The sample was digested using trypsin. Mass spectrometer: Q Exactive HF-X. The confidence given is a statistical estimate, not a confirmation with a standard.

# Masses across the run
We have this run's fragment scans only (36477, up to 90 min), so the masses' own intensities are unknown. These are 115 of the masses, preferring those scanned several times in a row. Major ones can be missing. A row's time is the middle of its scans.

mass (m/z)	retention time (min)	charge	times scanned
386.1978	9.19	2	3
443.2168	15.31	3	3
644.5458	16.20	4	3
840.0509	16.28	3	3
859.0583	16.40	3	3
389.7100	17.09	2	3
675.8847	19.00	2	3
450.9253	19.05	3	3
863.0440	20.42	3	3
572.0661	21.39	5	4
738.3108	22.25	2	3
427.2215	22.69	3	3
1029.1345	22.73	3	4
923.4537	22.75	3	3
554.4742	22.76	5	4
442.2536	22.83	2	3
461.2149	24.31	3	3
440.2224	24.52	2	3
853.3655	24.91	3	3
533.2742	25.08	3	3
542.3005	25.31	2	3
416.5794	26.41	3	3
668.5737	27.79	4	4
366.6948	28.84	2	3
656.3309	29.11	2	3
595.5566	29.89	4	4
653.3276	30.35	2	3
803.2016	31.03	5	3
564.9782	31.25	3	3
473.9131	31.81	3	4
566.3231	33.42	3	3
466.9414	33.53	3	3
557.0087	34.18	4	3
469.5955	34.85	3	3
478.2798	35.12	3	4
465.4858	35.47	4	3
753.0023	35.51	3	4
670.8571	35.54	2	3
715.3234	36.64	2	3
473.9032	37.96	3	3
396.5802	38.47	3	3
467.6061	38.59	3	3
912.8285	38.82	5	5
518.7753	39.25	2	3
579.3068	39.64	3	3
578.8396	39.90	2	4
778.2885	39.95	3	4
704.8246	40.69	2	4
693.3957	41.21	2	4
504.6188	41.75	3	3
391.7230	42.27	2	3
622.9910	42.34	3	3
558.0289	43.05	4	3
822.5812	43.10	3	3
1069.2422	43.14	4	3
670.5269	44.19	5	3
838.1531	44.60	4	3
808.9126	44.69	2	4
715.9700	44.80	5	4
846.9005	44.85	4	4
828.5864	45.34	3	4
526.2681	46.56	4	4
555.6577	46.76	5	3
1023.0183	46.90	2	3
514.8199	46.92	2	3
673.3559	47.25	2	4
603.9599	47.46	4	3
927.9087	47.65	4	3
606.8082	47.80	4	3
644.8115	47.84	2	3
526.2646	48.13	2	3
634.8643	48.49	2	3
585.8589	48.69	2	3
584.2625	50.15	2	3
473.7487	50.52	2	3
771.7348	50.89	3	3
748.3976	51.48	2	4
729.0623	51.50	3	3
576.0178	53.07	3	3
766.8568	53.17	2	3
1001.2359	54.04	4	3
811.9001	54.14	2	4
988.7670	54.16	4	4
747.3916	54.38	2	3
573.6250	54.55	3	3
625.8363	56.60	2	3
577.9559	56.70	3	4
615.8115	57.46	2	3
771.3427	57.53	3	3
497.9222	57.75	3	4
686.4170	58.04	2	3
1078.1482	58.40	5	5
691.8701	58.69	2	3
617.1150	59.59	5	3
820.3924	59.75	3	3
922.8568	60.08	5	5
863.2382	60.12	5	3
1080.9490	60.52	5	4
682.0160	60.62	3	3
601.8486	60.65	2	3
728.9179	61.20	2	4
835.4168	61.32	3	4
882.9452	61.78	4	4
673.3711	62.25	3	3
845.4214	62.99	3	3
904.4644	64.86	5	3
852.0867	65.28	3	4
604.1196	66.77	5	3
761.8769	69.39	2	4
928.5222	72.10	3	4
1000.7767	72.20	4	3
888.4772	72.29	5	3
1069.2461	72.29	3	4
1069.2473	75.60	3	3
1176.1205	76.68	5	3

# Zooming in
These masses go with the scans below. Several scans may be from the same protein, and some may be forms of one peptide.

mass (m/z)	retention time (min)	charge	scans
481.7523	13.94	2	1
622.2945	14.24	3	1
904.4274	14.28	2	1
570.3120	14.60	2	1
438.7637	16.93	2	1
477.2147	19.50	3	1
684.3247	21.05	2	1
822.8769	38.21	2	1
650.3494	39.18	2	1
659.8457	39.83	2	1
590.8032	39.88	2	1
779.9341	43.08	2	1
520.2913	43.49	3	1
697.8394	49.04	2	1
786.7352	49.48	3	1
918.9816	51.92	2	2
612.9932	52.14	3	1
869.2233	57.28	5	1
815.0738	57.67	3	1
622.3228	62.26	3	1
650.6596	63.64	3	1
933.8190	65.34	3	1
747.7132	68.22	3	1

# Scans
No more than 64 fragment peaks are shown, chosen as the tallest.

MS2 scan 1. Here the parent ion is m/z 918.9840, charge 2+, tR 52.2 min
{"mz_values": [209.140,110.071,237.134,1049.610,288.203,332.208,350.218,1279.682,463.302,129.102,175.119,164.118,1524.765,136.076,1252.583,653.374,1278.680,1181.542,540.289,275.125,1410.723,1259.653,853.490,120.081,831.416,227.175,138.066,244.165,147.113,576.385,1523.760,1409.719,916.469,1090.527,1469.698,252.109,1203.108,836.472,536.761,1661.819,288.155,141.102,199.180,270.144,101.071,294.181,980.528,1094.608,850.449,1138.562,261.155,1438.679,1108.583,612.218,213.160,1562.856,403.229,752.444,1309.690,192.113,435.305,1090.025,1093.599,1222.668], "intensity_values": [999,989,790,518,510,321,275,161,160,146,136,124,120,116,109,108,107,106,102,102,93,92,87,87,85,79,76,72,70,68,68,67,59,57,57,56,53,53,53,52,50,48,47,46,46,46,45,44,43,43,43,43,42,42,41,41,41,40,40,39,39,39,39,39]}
Likeliest peptide: HHLQDLEQALSTAVFK
Confidence in the match: probable, 90%
Matched peaks:
* 101.071 = imm. Q
* 110.071 = imm. H
* 120.081 = imm. F
* 129.102 = y1-H2O+
* 147.113 = y1+
* 275.125 = b2+
* 294.181 = y2+
* 536.761 = b9++
* 836.472 = y8+
* 850.449 = y15++
* 1093.599 = y10+
* 1094.608 = y10+ isotope
* 1562.856 = y14+
Looks chimeric with: HVIIIMTDGLHNMGGDPVTVIHDIR, 3+, precursor 918.48. Ions: y1+ 175.119, b2+ 237.134, y2+ 288.203, b3+ 350.218, y3+ 403.229, b4+ 463.302, y4+ 540.289, b5+ 576.385, y5+ 653.374, y6+ 752.444, y7+ 853.490, b9+ 980.528, y9+ 1049.610, y12+ 1278.680, y13+ 1409.719, y14+ 1523.760

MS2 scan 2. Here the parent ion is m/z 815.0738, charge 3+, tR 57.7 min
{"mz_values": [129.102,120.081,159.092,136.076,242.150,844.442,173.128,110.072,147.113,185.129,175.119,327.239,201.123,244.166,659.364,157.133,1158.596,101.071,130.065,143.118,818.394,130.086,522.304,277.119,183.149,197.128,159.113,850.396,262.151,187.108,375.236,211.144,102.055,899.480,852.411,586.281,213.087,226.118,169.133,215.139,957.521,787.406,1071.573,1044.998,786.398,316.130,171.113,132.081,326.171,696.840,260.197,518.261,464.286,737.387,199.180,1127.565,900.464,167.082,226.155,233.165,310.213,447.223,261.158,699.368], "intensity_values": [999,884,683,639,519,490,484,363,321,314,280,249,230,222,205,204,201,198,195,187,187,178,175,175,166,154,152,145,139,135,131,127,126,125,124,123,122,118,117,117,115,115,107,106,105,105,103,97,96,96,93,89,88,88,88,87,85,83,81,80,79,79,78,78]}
Likeliest peptide: IAGIFELGYSSM[Oxidation]SNIGQHFISR
Confidence in the match: confident, 99%
Matched peaks:
* 101.071 = imm. Q
* 102.055 = imm. E
* 110.072 = imm. H
* 120.081 = imm. F
* 136.076 = imm. Y
* 143.118 = GI-CO internal
* 157.133 = a2+
* 171.113 = GI internal
* 173.128 = IS-CO internal
* 175.119 = y1+
* 185.129 = b2+
* 201.123 = IS internal
* 233.165 = IF-CO internal
* 242.150 = b3+
* 261.158 = IF internal
* 262.151 = y2+
* 277.119 = FE internal
* 375.236 = y3+
* 447.223 = GIFE internal
* 522.304 = y4+
* 659.364 = y5+
* 696.840 = y12++
* 818.394 = y15-CH4SO++
* 844.442 = y7+
* 850.396 = y15++
* 957.521 = y8+
* 1044.998 = y18++
* 1071.573 = y9+
* 1158.596 = y10+

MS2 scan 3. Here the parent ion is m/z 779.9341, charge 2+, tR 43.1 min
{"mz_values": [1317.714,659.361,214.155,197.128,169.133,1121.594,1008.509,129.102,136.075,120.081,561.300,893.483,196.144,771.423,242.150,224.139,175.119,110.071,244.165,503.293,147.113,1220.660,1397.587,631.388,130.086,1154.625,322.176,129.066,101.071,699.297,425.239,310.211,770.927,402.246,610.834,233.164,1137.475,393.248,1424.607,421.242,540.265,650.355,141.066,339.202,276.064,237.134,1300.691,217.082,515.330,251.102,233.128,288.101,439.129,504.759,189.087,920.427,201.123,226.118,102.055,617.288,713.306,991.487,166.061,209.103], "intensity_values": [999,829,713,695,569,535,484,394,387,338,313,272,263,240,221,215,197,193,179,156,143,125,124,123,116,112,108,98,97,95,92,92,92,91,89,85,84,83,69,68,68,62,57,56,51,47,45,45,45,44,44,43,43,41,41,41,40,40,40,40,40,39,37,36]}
Likeliest peptide: QLPVLDDFKTQVR
Confidence in the match: confident, 99%
Matched peaks:
* 101.071 = a1+
* 120.081 = imm. F
* 169.133 = PV-CO internal
* 175.119 = y1+
* 197.128 = PV internal
* 214.155 = a2+
* 224.139 = b2-H2O+
* 242.150 = b2+
* 310.211 = LPV internal
* 322.176 = b3-NH3+
* 339.202 = b3+
* 402.246 = y3+
* 421.242 = b4-NH3+
* 425.239 = PVLD internal
* 503.293 = y4+
* 504.759 = y8++
* 540.265 = PVLDD internal
* 561.300 = y9++
* 610.834 = y10++
* 631.388 = y5+
* 650.355 = y11-H2O++
* 659.361 = y11++
* 770.927 = precursor-H2O++
* 771.423 = precursor-NH3++
* 893.483 = y7+
* 991.487 = y8-NH3+
* 1008.509 = y8+
* 1121.594 = y9+
* 1220.660 = y10+
* 1300.691 = y11-NH3+
* 1317.714 = y11+

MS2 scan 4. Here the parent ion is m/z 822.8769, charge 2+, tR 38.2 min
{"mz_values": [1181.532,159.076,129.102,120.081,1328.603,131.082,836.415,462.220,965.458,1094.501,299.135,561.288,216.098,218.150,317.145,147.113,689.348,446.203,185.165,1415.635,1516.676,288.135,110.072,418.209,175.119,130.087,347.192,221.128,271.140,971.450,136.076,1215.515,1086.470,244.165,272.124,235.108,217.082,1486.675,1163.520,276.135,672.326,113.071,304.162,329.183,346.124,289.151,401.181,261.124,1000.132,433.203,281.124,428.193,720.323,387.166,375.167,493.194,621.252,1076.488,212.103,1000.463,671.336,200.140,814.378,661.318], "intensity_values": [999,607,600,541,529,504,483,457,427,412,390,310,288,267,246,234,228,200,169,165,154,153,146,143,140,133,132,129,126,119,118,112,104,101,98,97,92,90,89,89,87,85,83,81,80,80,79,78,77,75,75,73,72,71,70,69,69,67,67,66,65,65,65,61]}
Likeliest peptide: SAGTFSEEFQVDEAK
Confidence in the match: confident, 99%
Matched peaks:
* 120.081 = imm. F
* 129.102 = y1-H2O+
* 130.087 = y1-NH3+
* 131.082 = a2+
* 147.113 = y1+
* 159.076 = b2+
* 200.140 = y2-H2O+
* 216.098 = b3+
* 217.082 = SE internal
* 218.150 = y2+
* 235.108 = FS internal
* 276.135 = FQ internal
* 289.151 = a4+
* 299.135 = b4-H2O+
* 317.145 = b4+
* 329.183 = y3-H2O+
* 346.124 = SEE internal
* 347.192 = y3+
* 446.203 = b5-H2O+
* 462.220 = y4+
* 493.194 = FSEE internal
* 561.288 = y5+
* 671.336 = y6-H2O+
* 672.326 = y6-NH3+
* 689.348 = y6+
* 836.415 = y7+
* 965.458 = y8+
* 1076.488 = y9-H2O+
* 1094.501 = y9+
* 1163.520 = y10-H2O+
* 1181.532 = y10+
* 1328.603 = y11+
* 1486.675 = y13+
Looks chimeric with: KTSLEDFYLDEER, 2+, precursor 822.90. Ions: y1+ 175.119, y2+ 304.162, y3+ 433.203, y5+ 661.318, y7+ 971.450, y8+ 1086.470, y9+ 1215.515, y11+ 1415.635, y12+ 1516.676

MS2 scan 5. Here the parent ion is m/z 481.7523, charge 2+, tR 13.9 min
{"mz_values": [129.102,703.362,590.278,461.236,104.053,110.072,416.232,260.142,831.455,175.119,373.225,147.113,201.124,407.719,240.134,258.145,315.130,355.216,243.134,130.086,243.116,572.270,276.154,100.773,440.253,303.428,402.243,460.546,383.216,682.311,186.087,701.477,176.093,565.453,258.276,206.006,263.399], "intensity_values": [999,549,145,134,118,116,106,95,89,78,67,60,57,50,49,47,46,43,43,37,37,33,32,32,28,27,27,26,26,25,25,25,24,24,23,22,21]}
Likeliest peptide: MKLEGQEK
Confidence in the match: confident, 99%
Matched peaks:
* 104.053 = imm. M
* 129.102 = y1-H2O+
* 130.086 = y1-NH3+
* 147.113 = y1+
* 186.087 = GQ internal
* 243.116 = b2-NH3+
* 243.134 = LE internal
* 258.145 = y2-H2O+
* 260.142 = b2+
* 276.154 = y2+
* 315.130 = EGQ internal
* 355.216 = b3-H2O+
* 373.225 = b3+
* 407.719 = y7-NH3++
* 416.232 = y7++
* 461.236 = y4+
* 572.270 = y5-H2O+
* 590.278 = y5+
* 703.362 = y6+
* 831.455 = y7+

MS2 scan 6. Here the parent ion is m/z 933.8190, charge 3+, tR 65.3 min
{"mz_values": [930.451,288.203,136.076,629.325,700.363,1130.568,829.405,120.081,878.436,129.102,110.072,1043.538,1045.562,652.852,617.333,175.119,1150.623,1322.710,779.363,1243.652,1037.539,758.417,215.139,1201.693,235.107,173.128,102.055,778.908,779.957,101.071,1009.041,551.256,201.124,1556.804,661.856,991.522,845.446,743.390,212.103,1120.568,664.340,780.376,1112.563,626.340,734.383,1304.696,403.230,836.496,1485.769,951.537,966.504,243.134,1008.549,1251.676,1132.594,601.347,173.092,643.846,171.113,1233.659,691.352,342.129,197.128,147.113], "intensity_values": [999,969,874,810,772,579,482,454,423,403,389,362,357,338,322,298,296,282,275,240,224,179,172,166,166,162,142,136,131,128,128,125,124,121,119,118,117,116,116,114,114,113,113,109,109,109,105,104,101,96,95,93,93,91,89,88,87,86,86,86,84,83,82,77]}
Likeliest peptide: ATSGLLGAHASAITAYALSLTEAPEDLR
Confidence in the match: confident, 99%
Matched peaks:
* 102.055 = imm. E
* 110.072 = imm. H
* 136.076 = imm. Y
* 171.113 = GL internal
* 173.092 = b2+
* 173.128 = LS-CO internal
* 175.119 = y1+
* 197.128 = IT-H2O internal
* 201.124 = LS internal
* 215.139 = IT internal
* 235.107 = AY internal
* 288.203 = y2+
* 342.129 = PED internal
* 403.230 = y3+
* 617.333 = b14-H2O++
* 626.340 = b14++
* 629.325 = y5+
* 652.852 = b15-H2O++
* 661.856 = b15++
* 700.363 = y6+
* 734.383 = b16-H2O++
* 743.390 = b16++
* 778.908 = b17++
* 829.405 = y7+
* 930.451 = y8+
* 966.504 = b11+
* 1037.539 = b12+
* 1043.538 = y9+
* 1112.563 = y10-H2O+
* 1120.568 = y22-NH3++
* 1130.568 = y10+
* 1150.623 = b13+
* 1233.659 = b14-H2O+
* 1243.652 = y11+
* 1251.676 = b14+
* 1304.696 = b15-H2O+
* 1322.710 = b15+
* 1485.769 = b16+
* 1556.804 = b17+

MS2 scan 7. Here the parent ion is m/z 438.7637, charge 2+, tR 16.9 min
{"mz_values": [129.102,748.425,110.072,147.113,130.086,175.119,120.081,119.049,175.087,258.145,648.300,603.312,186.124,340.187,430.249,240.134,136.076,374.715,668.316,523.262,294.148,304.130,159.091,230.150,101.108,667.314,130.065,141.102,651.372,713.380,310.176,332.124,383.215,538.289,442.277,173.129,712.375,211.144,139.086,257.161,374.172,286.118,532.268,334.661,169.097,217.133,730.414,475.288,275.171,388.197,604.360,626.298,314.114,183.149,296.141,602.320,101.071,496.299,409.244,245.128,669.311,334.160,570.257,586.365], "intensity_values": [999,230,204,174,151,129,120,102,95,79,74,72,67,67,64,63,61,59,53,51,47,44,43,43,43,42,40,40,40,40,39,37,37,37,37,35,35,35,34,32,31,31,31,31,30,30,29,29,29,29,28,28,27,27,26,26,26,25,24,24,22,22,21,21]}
Likeliest peptide: KPLEVYK
Confidence in the match: confident, 99%
Matched peaks:
* 101.108 = a1+
* 129.102 = y1-H2O+
* 130.086 = y1-NH3+
* 136.076 = imm. Y
* 147.113 = y1+
* 275.171 = b5-H2O++
* 310.176 = y2+
* 340.187 = PLE internal
* 374.715 = y6++
* 409.244 = y3+
* 430.249 = precursor-NH3++
* 538.289 = y4+
* 602.320 = PLEVY internal
* 651.372 = y5+
* 730.414 = b6+
* 748.425 = y6+

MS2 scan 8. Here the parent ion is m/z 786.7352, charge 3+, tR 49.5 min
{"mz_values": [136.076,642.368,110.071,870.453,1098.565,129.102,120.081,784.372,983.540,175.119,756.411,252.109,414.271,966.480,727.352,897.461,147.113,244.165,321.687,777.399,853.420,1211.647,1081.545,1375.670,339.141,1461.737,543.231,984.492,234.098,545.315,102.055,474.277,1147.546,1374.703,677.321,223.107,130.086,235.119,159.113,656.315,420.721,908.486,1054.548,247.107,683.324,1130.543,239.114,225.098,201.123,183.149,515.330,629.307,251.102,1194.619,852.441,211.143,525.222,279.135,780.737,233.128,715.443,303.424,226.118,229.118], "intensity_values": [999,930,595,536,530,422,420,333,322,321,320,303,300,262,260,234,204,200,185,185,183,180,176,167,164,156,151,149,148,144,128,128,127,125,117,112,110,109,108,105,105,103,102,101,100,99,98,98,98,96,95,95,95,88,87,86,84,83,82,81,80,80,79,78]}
Likeliest peptide: GGHSGFLAGLSYLDLNNPAGNKR
Confidence in the match: confident, 99%
Matched peaks:
* 110.071 = imm. H
* 120.081 = imm. F
* 136.076 = imm. Y
* 175.119 = y1+
* 201.123 = LS internal
* 223.107 = SY-CO internal
* 225.098 = HS internal
* 226.118 = PAG internal
* 229.118 = LD internal
* 234.098 = b3-H2O+
* 251.102 = SY internal
* 252.109 = b3+
* 321.687 = y6++
* 339.141 = b4+
* 474.277 = y4+
* 525.222 = b6-H2O+
* 543.231 = b6+
* 545.315 = y5+
* 642.368 = y6+
* 656.315 = b7+
* 727.352 = b8+
* 756.411 = y7+
* 780.737 = precursor-H2O+++
* 784.372 = b9+
* 853.420 = y8-NH3+
* 870.453 = y8+
* 897.461 = b10+
* 908.486 = y17++
* 966.480 = b11-H2O+
* 983.540 = y9+
* 984.492 = b11+
* 1081.545 = y10-NH3+
* 1098.565 = y10+
* 1147.546 = b12+
* 1194.619 = y11-NH3+
* 1211.647 = y11+
* 1374.703 = y12+
* 1375.670 = b14+
* 1461.737 = y13+

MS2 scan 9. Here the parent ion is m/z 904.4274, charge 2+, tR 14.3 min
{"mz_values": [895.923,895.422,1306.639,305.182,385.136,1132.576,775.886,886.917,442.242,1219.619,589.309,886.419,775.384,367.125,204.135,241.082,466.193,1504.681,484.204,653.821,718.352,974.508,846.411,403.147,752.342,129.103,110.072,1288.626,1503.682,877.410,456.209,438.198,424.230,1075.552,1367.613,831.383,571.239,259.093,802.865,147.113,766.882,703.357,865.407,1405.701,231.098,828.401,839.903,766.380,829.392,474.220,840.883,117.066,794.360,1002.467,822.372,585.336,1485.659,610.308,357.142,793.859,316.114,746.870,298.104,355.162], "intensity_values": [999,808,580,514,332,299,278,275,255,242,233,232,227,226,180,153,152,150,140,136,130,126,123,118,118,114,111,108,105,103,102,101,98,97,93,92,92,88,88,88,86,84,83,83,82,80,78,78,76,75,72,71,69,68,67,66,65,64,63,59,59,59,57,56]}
Likeliest peptide: EEGSVSSGTKQEFHTGK
Confidence in the match: confident, 99%
Matched peaks:
* 110.072 = imm. H
* 129.103 = y1-H2O+
* 147.113 = y1+
* 204.135 = y2+
* 231.098 = a2+
* 241.082 = b2-H2O+
* 259.093 = b2+
* 298.104 = b3-H2O+
* 305.182 = y3+
* 316.114 = b3+
* 385.136 = b4-H2O+
* 403.147 = b4+
* 424.230 = y4-H2O+
* 442.242 = y4+
* 484.204 = b5-H2O+
* 571.239 = b6-H2O+
* 589.309 = y5+
* 610.308 = y11++
* 653.821 = y12++
* 703.357 = y13++
* 718.352 = y6+
* 746.870 = y14++
* 752.342 = b14++
* 766.380 = y15-H2O++
* 766.882 = y15-H2O++ isotope
* 775.384 = y15++
* 775.886 = y15++ isotope
* 793.859 = b15-H2O++
* 794.360 = b15-H2O++ isotope
* 802.865 = b15++
* 822.372 = b16-H2O++
* 828.401 = y7-H2O+
* 829.392 = y7-NH3+
* 831.383 = b16++
* 839.903 = y16++
* 846.411 = y7+
* 895.422 = precursor-H2O++
* 895.923 = precursor-NH3++
* 974.508 = y8+
* 1075.552 = y9+
* 1132.576 = y10+
* 1219.619 = y11+
* 1288.626 = y12-H2O+
* 1306.639 = y12+
* 1405.701 = y13+
* 1485.659 = b14-H2O+
* 1503.682 = b14+
* 1504.681 = b14+ isotope

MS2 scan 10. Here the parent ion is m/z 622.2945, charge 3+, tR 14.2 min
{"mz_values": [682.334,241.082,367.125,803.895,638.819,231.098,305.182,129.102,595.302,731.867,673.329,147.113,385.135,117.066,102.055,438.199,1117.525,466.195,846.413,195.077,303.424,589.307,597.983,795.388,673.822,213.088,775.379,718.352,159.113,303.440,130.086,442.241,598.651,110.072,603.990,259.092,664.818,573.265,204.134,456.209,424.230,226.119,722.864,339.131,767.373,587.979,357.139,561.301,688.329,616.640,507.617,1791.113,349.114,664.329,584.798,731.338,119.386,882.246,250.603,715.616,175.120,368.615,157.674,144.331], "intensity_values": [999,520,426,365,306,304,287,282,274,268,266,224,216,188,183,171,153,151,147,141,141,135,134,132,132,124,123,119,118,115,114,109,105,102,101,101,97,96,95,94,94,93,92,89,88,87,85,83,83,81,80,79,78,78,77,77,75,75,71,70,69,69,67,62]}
Against scan 9, the neutral mass is about 57.02 Da heavier. Recurring here: that scan's b2+, y1+, y2+, y3+, y4+, y5+, y6+ and y7+. Moved by the same mass, divided by the ion's charge: scan 9's y11++ to 638.819, y12++ to 682.334, y13++ to 731.867, y14++ to 775.379, y15++ to 803.895.
Likeliest peptide: EEGSVSSGTK[Carbamidomethyl]QEFHTGK
Confidence in the match: likely, 70%
Matched peaks:
* 102.055 = a1+
* 110.072 = imm. H
* 129.102 = y1-H2O+
* 130.086 = y1-NH3+
* 147.113 = y1+
* 204.134 = y2+
* 231.098 = a2+
* 241.082 = b2-H2O+
* 259.092 = b2+
* 305.182 = y3+
* 385.135 = b4-H2O+
* 424.230 = y4-H2O+
* 442.241 = y4+
* 589.307 = y5+
* 595.302 = y10++
* 638.819 = y11++
* 673.329 = y12-H2O++
* 673.822 = y12-NH3++
* 682.334 = y12++
* 718.352 = y6+
* 722.864 = y13-H2O++
* 731.867 = y13++
* 775.379 = y14++
* 795.388 = y15-NH3++
* 803.895 = y15++
* 846.413 = y7+

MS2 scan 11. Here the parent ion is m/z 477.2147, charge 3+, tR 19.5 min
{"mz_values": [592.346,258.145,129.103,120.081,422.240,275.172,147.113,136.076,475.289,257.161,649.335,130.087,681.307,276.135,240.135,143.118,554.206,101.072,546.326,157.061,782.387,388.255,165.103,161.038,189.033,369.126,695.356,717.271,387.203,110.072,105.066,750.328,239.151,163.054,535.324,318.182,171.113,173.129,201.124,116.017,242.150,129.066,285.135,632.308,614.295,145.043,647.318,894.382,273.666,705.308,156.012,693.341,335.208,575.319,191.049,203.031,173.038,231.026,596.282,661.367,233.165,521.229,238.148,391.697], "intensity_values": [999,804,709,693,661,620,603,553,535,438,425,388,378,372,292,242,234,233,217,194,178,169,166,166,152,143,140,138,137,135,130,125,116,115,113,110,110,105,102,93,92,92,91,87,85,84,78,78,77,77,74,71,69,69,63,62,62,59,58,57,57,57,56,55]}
Likeliest peptide: IFHESVYGQC[Cysteinyl]K
Confidence in the match: probable, 90%
Matched peaks:
* 101.072 = imm. Q
* 110.072 = imm. H
* 120.081 = imm. F
* 129.103 = y1-H2O+
* 130.087 = y1-NH3+
* 136.076 = imm. Y
* 147.113 = y1+
* 233.165 = a2+
* 369.126 = y2+
* 554.206 = y4+
* 596.282 = b5-H2O+
* 614.295 = b5+
* 695.356 = b6-H2O+
* 717.271 = y5+

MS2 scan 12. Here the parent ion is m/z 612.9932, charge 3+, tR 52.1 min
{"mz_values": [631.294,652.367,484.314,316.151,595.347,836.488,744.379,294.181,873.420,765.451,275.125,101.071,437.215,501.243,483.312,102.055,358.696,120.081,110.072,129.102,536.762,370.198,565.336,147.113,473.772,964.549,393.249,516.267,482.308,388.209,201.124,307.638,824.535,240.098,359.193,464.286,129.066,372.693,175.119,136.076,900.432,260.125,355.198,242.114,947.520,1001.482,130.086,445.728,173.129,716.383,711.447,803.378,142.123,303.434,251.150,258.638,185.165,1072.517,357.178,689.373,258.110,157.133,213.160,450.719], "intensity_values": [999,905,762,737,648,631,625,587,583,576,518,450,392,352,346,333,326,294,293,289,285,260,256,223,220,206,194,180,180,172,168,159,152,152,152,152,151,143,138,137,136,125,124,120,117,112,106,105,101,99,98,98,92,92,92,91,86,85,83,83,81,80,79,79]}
The same neutral mass as scan 1, at another charge and at about the same time. Recurring here: scan 1's b2+, b9++, y1+, y2+ and y8+.
Likeliest peptide: HHLQDLEQALSTAVFK
Confidence in the match: confident, 99%
Matched peaks:
* 101.071 = imm. Q
* 102.055 = imm. E
* 110.072 = imm. H
* 120.081 = imm. F
* 129.102 = y1-H2O+
* 130.086 = y1-NH3+
* 147.113 = y1+
* 173.129 = LS-CO internal
* 201.124 = LS internal
* 240.098 = EQ-H2O internal
* 242.114 = STA-H2O internal
* 251.150 = HL internal
* 258.110 = EQ internal
* 258.638 = b4++
* 260.125 = STA internal
* 275.125 = b2+
* 294.181 = y2+
* 307.638 = b5-NH3++
* 316.151 = b5++
* 357.178 = LQD internal
* 359.193 = STAV internal
* 370.198 = b3-H2O+
* 372.693 = b6++
* 388.209 = b3+
* 393.249 = y3+
* 437.215 = b7++
* 464.286 = y4+
* 473.772 = y9-H2O++
* 501.243 = b8++
* 516.267 = b4+
* 536.762 = b9++
* 565.336 = y5+
* 631.294 = b5+
* 652.367 = y6+
* 716.383 = y13-H2O++
* 744.379 = b6+
* 765.451 = y7+
* 836.488 = y8+
* 873.420 = b7+
* 947.520 = y9-NH3+
* 964.549 = y9+
* 1001.482 = b8+
* 1072.517 = b9+

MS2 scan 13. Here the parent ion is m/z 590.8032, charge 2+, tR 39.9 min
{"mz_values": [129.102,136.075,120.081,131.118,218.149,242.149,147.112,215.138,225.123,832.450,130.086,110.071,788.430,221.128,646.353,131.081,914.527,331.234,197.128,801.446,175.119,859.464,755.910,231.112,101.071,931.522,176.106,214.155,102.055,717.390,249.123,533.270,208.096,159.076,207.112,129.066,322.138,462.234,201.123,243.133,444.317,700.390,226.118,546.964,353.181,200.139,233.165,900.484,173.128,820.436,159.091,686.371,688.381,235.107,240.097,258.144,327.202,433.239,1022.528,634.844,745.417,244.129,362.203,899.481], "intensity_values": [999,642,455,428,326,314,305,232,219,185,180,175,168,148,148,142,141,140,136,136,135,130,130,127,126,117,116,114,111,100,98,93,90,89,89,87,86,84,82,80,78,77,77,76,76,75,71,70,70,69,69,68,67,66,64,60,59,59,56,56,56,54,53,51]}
Likeliest peptide: SAYAAALAWEK
Confidence in the match: confident, 99%
Matched peaks:
* 102.055 = imm. E
* 129.102 = y1-H2O+
* 130.086 = y1-NH3+
* 131.081 = a2+
* 136.075 = imm. Y
* 147.112 = y1+
* 159.076 = b2+
* 159.091 = imm. W
* 258.144 = y2-H2O+
* 322.138 = b3+
* 327.202 = AAAL internal
* 462.234 = y3+
* 533.270 = y4+
* 646.353 = y5+
* 717.390 = y6+
* 788.430 = y7+
* 859.464 = y8+
* 1022.528 = y9+
Looks chimeric with: LQQLEDKLNNELLAK, 3+, precursor 590.33. Ions: y2+ 218.149, b2+ 242.149, y3+ 331.234, y4+ 444.317, y7+ 801.446, y8+ 914.527

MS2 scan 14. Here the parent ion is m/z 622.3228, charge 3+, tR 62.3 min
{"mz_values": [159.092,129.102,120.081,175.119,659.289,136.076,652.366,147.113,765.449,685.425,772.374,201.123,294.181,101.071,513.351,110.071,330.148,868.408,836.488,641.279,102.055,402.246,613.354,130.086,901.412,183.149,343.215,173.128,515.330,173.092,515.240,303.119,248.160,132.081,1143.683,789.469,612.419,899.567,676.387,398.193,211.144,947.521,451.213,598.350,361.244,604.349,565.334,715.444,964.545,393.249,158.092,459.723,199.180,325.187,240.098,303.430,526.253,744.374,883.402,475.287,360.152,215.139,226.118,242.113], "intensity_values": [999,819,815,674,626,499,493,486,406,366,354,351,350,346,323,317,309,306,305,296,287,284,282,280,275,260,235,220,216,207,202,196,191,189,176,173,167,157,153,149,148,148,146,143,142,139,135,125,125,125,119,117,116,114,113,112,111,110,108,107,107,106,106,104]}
Relative to scan 12, this peptide measures about 27.99 Da heavier. Recurring here: scan 12's y1+, y2+, y3+, y5+, y6+, y7+, y8+ and y9+. Moved by the same mass, divided by the ion's charge: that scan's b2+ to 303.119, b5+ to 659.289, b5++ to 330.148, b6+ to 772.374, b7+ to 901.412.
Likeliest peptide: [Formyl]-HHLQDLEQALSTAVFK
Confidence in the match: likely, 75%
Matched peaks:
* 101.071 = imm. Q
* 102.055 = imm. E
* 110.071 = imm. H
* 120.081 = imm. F
* 129.102 = y1-H2O+
* 130.086 = y1-NH3+
* 147.113 = y1+
* 173.092 = TA internal
* 173.128 = LS-CO internal
* 201.123 = LS internal
* 294.181 = y2+
* 303.119 = b2+
* 330.148 = b5++
* 393.249 = y3+
* 398.193 = b3-H2O+
* 451.213 = b7++
* 515.240 = b8++
* 526.253 = b4-H2O+
* 565.334 = y5+
* 641.279 = b5-H2O+
* 652.366 = y6+
* 659.289 = b5+
* 744.374 = a6+
* 765.449 = y7+
* 772.374 = b6+
* 836.488 = y8+
* 883.402 = b7-H2O+
* 901.412 = b7+
* 947.521 = y9-NH3+
* 964.545 = y9+

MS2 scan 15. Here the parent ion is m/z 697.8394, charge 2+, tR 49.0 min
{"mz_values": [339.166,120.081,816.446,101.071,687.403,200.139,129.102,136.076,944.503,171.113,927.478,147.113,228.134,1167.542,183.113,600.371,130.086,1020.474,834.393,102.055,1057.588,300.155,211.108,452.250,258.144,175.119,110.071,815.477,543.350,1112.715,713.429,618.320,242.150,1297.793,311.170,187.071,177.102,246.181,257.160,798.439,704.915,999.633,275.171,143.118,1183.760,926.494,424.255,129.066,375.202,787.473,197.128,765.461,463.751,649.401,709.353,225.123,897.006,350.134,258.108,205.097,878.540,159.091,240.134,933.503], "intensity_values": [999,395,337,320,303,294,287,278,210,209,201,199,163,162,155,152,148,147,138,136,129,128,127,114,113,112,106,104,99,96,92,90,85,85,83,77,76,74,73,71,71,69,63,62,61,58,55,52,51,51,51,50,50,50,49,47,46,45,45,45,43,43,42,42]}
Likeliest peptide: NIFWTDSQLDR
Confidence in the match: confident, 99%
Matched peaks:
* 101.071 = imm. Q
* 120.081 = imm. F
* 159.091 = imm. W
* 175.119 = y1+
* 200.139 = a2+
* 211.108 = b2-NH3+
* 228.134 = b2+
* 375.202 = b3+
* 618.320 = y5+
* 834.393 = y7+
* 1020.474 = y8+
* 1167.542 = y9+

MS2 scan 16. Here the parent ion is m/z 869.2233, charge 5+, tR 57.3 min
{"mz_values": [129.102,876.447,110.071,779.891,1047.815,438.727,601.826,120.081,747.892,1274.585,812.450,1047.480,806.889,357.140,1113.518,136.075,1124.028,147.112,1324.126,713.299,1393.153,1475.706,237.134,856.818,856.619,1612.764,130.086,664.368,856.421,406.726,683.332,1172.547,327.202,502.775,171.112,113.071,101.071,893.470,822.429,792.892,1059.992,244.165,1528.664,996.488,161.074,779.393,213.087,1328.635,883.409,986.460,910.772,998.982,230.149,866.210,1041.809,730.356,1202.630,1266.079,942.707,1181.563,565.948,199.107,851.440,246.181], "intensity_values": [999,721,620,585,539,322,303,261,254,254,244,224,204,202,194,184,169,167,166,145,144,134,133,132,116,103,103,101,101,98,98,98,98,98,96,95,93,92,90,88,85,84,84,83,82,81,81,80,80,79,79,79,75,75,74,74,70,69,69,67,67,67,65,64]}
Likeliest peptide: GMSAQTHGLLGQFFHPFDFQVSDVHPGSDPTKPDATM[Oxidation]VVK
Confidence in the match: confident, 99%
Matched peaks:
* 101.071 = imm. Q
* 110.071 = imm. H
* 120.081 = imm. F
* 129.102 = y1-H2O+
* 130.086 = y1-NH3+
* 147.112 = y1+
* 161.074 = a2+
* 171.112 = GL internal
* 199.107 = PT internal
* 213.087 = DP internal
* 230.149 = TK internal
* 237.134 = VH internal
* 246.181 = y2+
* 327.202 = PTK internal
* 357.140 = PGSD internal
* 406.726 = y8-CH4SO++
* 438.727 = y8++
* 502.775 = y9++
* 565.948 = y16+++
* 601.826 = y11++
* 664.368 = y6+
* 713.299 = b7+
* 747.892 = y15-CH4SO++
* 779.393 = y7+
* 779.891 = y15++
* 806.889 = b15++
* 812.450 = y8-CH4SO+
* 856.421 = precursor-CH4SO^5
* 856.619 = precursor-CH4SO^5 isotope
* 856.818 = precursor-CH4SO^5 2nd isotope
* 876.447 = y8+
* 883.409 = b9+
* 910.772 = y25+++
* 986.460 = b18++
* 996.488 = b10+
* 998.982 = y19++
* 1047.480 = b29+++
* 1047.815 = b29+++ isotope
* 1059.992 = b19++
* 1113.518 = b31+++
* 1124.028 = b20++
* 1181.563 = b12+
* 1202.630 = y11+
* 1266.079 = b23-NH3++
* 1274.585 = b23++
* 1324.126 = b24++
* 1328.635 = b13+
* 1475.706 = b14+
* 1612.764 = b15+

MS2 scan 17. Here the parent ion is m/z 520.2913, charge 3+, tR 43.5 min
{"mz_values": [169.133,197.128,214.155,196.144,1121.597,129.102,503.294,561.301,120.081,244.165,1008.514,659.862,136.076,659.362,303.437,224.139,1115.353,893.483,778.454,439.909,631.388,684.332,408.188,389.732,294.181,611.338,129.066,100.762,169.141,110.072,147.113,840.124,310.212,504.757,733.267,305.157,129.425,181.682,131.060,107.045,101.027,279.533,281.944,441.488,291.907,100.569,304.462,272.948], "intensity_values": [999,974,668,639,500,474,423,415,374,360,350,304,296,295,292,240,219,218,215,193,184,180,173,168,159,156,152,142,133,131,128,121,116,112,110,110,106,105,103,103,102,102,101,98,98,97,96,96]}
Same neutral mass as scan 3, in a different charge state and at about the same time. Recurring here: that scan's y4+, y5+, y7+, y8+, y8++, y9+, y9++ and y11++.
Likeliest peptide: QLPVLDDFKTQVR
Confidence in the match: confident, 99%
Matched peaks:
* 120.081 = imm. F
* 214.155 = a2+
* 224.139 = b2-H2O+
* 310.212 = LPV internal
* 389.732 = y6++
* 439.909 = y11+++
* 503.294 = y4+
* 504.757 = y8++
* 561.301 = y9++
* 631.388 = y5+
* 659.362 = y11++
* 659.862 = y11++ isotope
* 778.454 = y6+
* 893.483 = y7+
* 1008.514 = y8+
* 1121.597 = y9+

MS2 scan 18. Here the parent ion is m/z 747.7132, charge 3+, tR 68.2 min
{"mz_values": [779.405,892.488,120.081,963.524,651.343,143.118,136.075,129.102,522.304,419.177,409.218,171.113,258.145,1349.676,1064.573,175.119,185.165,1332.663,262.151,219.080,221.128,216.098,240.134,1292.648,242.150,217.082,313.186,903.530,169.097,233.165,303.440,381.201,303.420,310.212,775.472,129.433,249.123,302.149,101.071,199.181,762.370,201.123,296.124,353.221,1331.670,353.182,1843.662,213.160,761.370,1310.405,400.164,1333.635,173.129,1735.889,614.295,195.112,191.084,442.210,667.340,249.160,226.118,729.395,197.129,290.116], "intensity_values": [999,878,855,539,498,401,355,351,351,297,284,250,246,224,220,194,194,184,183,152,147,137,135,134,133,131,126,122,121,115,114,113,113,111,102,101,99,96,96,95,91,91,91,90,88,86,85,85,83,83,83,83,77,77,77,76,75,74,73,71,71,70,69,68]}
Likeliest peptide: GLSMAATFIGNNTAIQELFSR
Confidence in the match: confident, 99%
Matched peaks:
* 101.071 = imm. Q
* 120.081 = imm. F
* 143.118 = a2+
* 171.113 = b2+
* 173.129 = LS-CO internal
* 175.119 = y1+
* 191.084 = SM-CO internal
* 201.123 = LS internal
* 216.098 = NT internal
* 219.080 = SM internal
* 221.128 = TF-CO internal
* 240.134 = b3-H2O+
* 242.150 = IQ internal
* 249.123 = TF internal
* 258.145 = b3+
* 262.151 = y2+
* 290.116 = SMA internal
* 313.186 = AIQ internal
* 381.201 = y6-H2O++
* 409.218 = y3+
* 442.210 = b5-H2O+
* 522.304 = y4+
* 614.295 = b7-H2O+
* 651.343 = y5+
* 761.370 = b8-H2O+
* 779.405 = y6+
* 892.488 = y7+
* 963.524 = y8+
* 1064.573 = y9+
* 1292.648 = y11+
* 1331.670 = y12-H2O+
* 1332.663 = y12-NH3+

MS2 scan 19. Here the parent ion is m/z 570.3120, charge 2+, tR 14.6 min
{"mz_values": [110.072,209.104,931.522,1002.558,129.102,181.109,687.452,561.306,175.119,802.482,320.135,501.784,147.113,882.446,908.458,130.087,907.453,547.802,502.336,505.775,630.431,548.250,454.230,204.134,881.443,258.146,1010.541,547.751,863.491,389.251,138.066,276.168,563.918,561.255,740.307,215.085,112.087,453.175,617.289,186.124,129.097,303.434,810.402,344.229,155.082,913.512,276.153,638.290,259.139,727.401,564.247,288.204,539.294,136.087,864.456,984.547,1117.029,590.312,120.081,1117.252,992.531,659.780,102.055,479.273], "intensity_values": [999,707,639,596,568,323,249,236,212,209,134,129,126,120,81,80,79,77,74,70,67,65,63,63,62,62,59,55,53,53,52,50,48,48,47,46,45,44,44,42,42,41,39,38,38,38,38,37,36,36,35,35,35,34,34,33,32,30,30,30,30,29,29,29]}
Likeliest peptide: HAEDK[Carbamidomethyl]LITR
Confidence in the match: likely, 75%
Matched peaks:
* 102.055 = imm. E
* 110.072 = imm. H
* 112.087 = imm. R-NH3
* 175.119 = y1+
* 181.109 = a2+
* 209.104 = b2+
* 259.139 = y2-NH3+
* 276.168 = y2+
* 320.135 = b3-H2O+
* 344.229 = y5++
* 389.251 = y3+
* 453.175 = b4+
* 501.784 = y8++
* 502.336 = y4+
* 561.306 = precursor-H2O++
* 638.290 = b5+
* 687.452 = y5+
* 802.482 = y6+
* 864.456 = b7+
* 913.512 = y7-H2O+
* 931.522 = y7+
* 984.547 = y8-H2O+
* 1002.558 = y8+

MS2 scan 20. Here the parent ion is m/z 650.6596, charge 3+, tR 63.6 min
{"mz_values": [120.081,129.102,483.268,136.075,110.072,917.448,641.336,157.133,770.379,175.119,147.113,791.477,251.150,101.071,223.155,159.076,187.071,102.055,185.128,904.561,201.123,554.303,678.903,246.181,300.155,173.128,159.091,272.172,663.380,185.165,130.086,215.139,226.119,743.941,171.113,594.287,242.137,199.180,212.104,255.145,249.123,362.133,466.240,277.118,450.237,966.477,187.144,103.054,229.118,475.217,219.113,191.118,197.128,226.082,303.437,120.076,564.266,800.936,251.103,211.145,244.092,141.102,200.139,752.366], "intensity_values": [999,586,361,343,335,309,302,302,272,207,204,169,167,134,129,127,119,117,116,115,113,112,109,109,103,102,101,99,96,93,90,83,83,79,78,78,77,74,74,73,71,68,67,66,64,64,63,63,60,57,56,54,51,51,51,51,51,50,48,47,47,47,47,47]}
Likeliest peptide: AIDYTIENIFESAPNPR
Confidence in the match: confident, 99%
Matched peaks:
* 102.055 = imm. E
* 120.081 = imm. F
* 136.075 = imm. Y
* 157.133 = a2+
* 159.076 = SA internal
* 175.119 = y1+
* 185.128 = b2+
* 187.144 = TI-CO internal
* 197.128 = TI-H2O internal
* 201.123 = ID-CO internal
* 212.104 = PN internal
* 215.139 = TI internal
* 226.082 = EN-H2O internal
* 229.118 = ID internal
* 242.137 = y4++
* 244.092 = EN internal
* 249.123 = FE-CO internal
* 255.145 = y2-NH3+
* 272.172 = y2+
* 277.118 = FE internal
* 300.155 = b3+
* 466.240 = y4-NH3+
* 483.268 = y4+
* 554.303 = y5+
* 564.266 = b5+
* 641.336 = y6+
* 752.366 = y7-H2O+
* 770.379 = y7+
* 917.448 = y8+

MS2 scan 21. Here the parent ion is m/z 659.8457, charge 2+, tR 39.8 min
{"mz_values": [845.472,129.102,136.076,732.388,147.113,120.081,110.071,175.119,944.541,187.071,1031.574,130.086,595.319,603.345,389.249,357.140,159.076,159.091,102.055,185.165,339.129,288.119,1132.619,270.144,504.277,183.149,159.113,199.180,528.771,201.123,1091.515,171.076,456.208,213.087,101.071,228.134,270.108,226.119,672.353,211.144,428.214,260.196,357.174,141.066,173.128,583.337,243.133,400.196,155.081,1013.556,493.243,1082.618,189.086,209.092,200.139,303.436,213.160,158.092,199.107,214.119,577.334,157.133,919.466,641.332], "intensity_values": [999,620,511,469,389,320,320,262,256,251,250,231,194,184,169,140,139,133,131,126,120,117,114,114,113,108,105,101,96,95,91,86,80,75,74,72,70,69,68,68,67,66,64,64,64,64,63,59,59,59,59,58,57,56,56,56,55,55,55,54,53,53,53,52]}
Likeliest peptide: GETSVLEVDTLR
Confidence in the match: confident, 99%
Matched peaks:
* 102.055 = imm. E
* 158.092 = y1-NH3+
* 159.076 = a2+
* 175.119 = y1+
* 187.071 = b2+
* 270.108 = b3-H2O+
* 288.119 = b3+
* 357.140 = b4-H2O+
* 389.249 = y3+
* 456.208 = b5-H2O+
* 504.277 = y4+
* 603.345 = y5+
* 732.388 = y6+
* 845.472 = y7+
* 944.541 = y8+
* 1013.556 = y9-H2O+
* 1031.574 = y9+
* 1132.619 = y10+

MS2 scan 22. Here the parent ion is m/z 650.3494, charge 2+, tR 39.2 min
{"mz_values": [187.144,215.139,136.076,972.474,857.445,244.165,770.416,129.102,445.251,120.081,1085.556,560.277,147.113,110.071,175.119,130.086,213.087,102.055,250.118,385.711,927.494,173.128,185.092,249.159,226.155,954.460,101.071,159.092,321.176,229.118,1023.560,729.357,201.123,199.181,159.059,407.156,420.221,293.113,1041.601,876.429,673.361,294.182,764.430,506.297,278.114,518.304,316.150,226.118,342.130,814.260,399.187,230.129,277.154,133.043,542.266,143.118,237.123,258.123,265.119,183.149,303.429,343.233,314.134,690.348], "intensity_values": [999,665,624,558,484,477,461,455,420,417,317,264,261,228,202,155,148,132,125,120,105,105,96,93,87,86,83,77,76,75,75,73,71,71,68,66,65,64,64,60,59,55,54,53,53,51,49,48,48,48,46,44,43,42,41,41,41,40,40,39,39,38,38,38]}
Likeliest peptide: TLIDSPLN[Deamidated]GNVR
Confidence in the match: confident, 99%
Matched peaks:
* 175.119 = y1+
* 185.092 = SP internal
* 187.144 = a2+
* 201.123 = ID-CO internal
* 215.139 = b2+
* 229.118 = ID internal
* 316.150 = IDS internal
* 385.711 = y7++
* 420.221 = y8-H2O++
* 445.251 = y4+
* 560.277 = y5+
* 673.361 = y6+
* 770.416 = y7+
* 857.445 = y8+
* 954.460 = y9-H2O+
* 972.474 = y9+
* 1085.556 = y10+

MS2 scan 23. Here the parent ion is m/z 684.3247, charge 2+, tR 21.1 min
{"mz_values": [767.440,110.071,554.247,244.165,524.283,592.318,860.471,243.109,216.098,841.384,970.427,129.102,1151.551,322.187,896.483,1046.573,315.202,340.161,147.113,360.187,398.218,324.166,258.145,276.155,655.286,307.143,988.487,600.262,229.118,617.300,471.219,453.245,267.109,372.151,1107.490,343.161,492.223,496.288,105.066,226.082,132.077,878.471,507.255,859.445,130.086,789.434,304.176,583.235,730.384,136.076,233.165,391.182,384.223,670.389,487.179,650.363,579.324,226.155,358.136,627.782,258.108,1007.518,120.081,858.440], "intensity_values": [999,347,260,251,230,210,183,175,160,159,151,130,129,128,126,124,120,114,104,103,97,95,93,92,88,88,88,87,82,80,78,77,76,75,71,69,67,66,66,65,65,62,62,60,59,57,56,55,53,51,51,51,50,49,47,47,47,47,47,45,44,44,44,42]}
Relative to scan 11, this peptide measures about 61.99 Da lighter. The peaks in common include scan 11's y1+. Shifted by that mass: that scan's y2+ to 307.143, y4+ to 492.223, y5+ to 655.286.
Likeliest peptide: IFHESVYGQC[Carbamidomethyl]K
Confidence in the match: confident, 99%
Matched peaks:
* 110.071 = imm. H
* 120.081 = imm. F
* 129.102 = y1-H2O+
* 130.086 = y1-NH3+
* 136.076 = imm. Y
* 147.113 = y1+
* 233.165 = a2+
* 307.143 = y2+
* 398.218 = b3+
* 492.223 = y4+
* 554.247 = y9++
* 627.782 = y10++
* 655.286 = y5+
* 841.384 = y7+
* 970.427 = y8+
* 1107.490 = y9+
Looks chimeric with: LDNQEPGGQIAPK, 2+, precursor 683.85. Ions: b2+ 229.118, y2+ 244.165, y3+ 315.202, b3+ 343.161, b4+ 471.219, b5+ 600.262, y7+ 670.389, y8+ 767.440, y9+ 896.483

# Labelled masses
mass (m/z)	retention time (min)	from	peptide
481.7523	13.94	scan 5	MKLEGQEK
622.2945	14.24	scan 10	EEGSVSSGTK[Carbamidomethyl]QEFHTGK (uncertain)
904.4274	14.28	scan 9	EEGSVSSGTKQEFHTGK
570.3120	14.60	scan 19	HAEDK[Carbamidomethyl]LITR (uncertain)
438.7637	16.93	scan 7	KPLEVYK
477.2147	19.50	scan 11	IFHESVYGQC[Cysteinyl]K
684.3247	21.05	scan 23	IFHESVYGQC[Carbamidomethyl]K
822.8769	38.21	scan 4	SAGTFSEEFQVDEAK
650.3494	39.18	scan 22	TLIDSPLN[Deamidated]GNVR
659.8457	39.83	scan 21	GETSVLEVDTLR
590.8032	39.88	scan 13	SAYAAALAWEK
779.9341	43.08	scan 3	QLPVLDDFKTQVR
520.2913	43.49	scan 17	QLPVLDDFKTQVR
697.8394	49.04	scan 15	NIFWTDSQLDR
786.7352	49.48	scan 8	GGHSGFLAGLSYLDLNNPAGNKR
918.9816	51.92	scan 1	HHLQDLEQALSTAVFK
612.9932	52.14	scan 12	HHLQDLEQALSTAVFK
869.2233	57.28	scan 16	GMSAQTHGLLGQFFHPFDFQVSDVHPGSDPTKPDATM[Oxidation]VVK
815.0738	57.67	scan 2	IAGIFELGYSSM[Oxidation]SNIGQHFISR
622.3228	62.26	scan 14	[Formyl]-HHLQDLEQALSTAVFK (uncertain)
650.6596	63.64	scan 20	AIDYTIENIFESAPNPR
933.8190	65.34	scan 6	ATSGLLGAHASAITAYALSLTEAPEDLR
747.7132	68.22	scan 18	GLSMAATFIGNNTAIQELFSR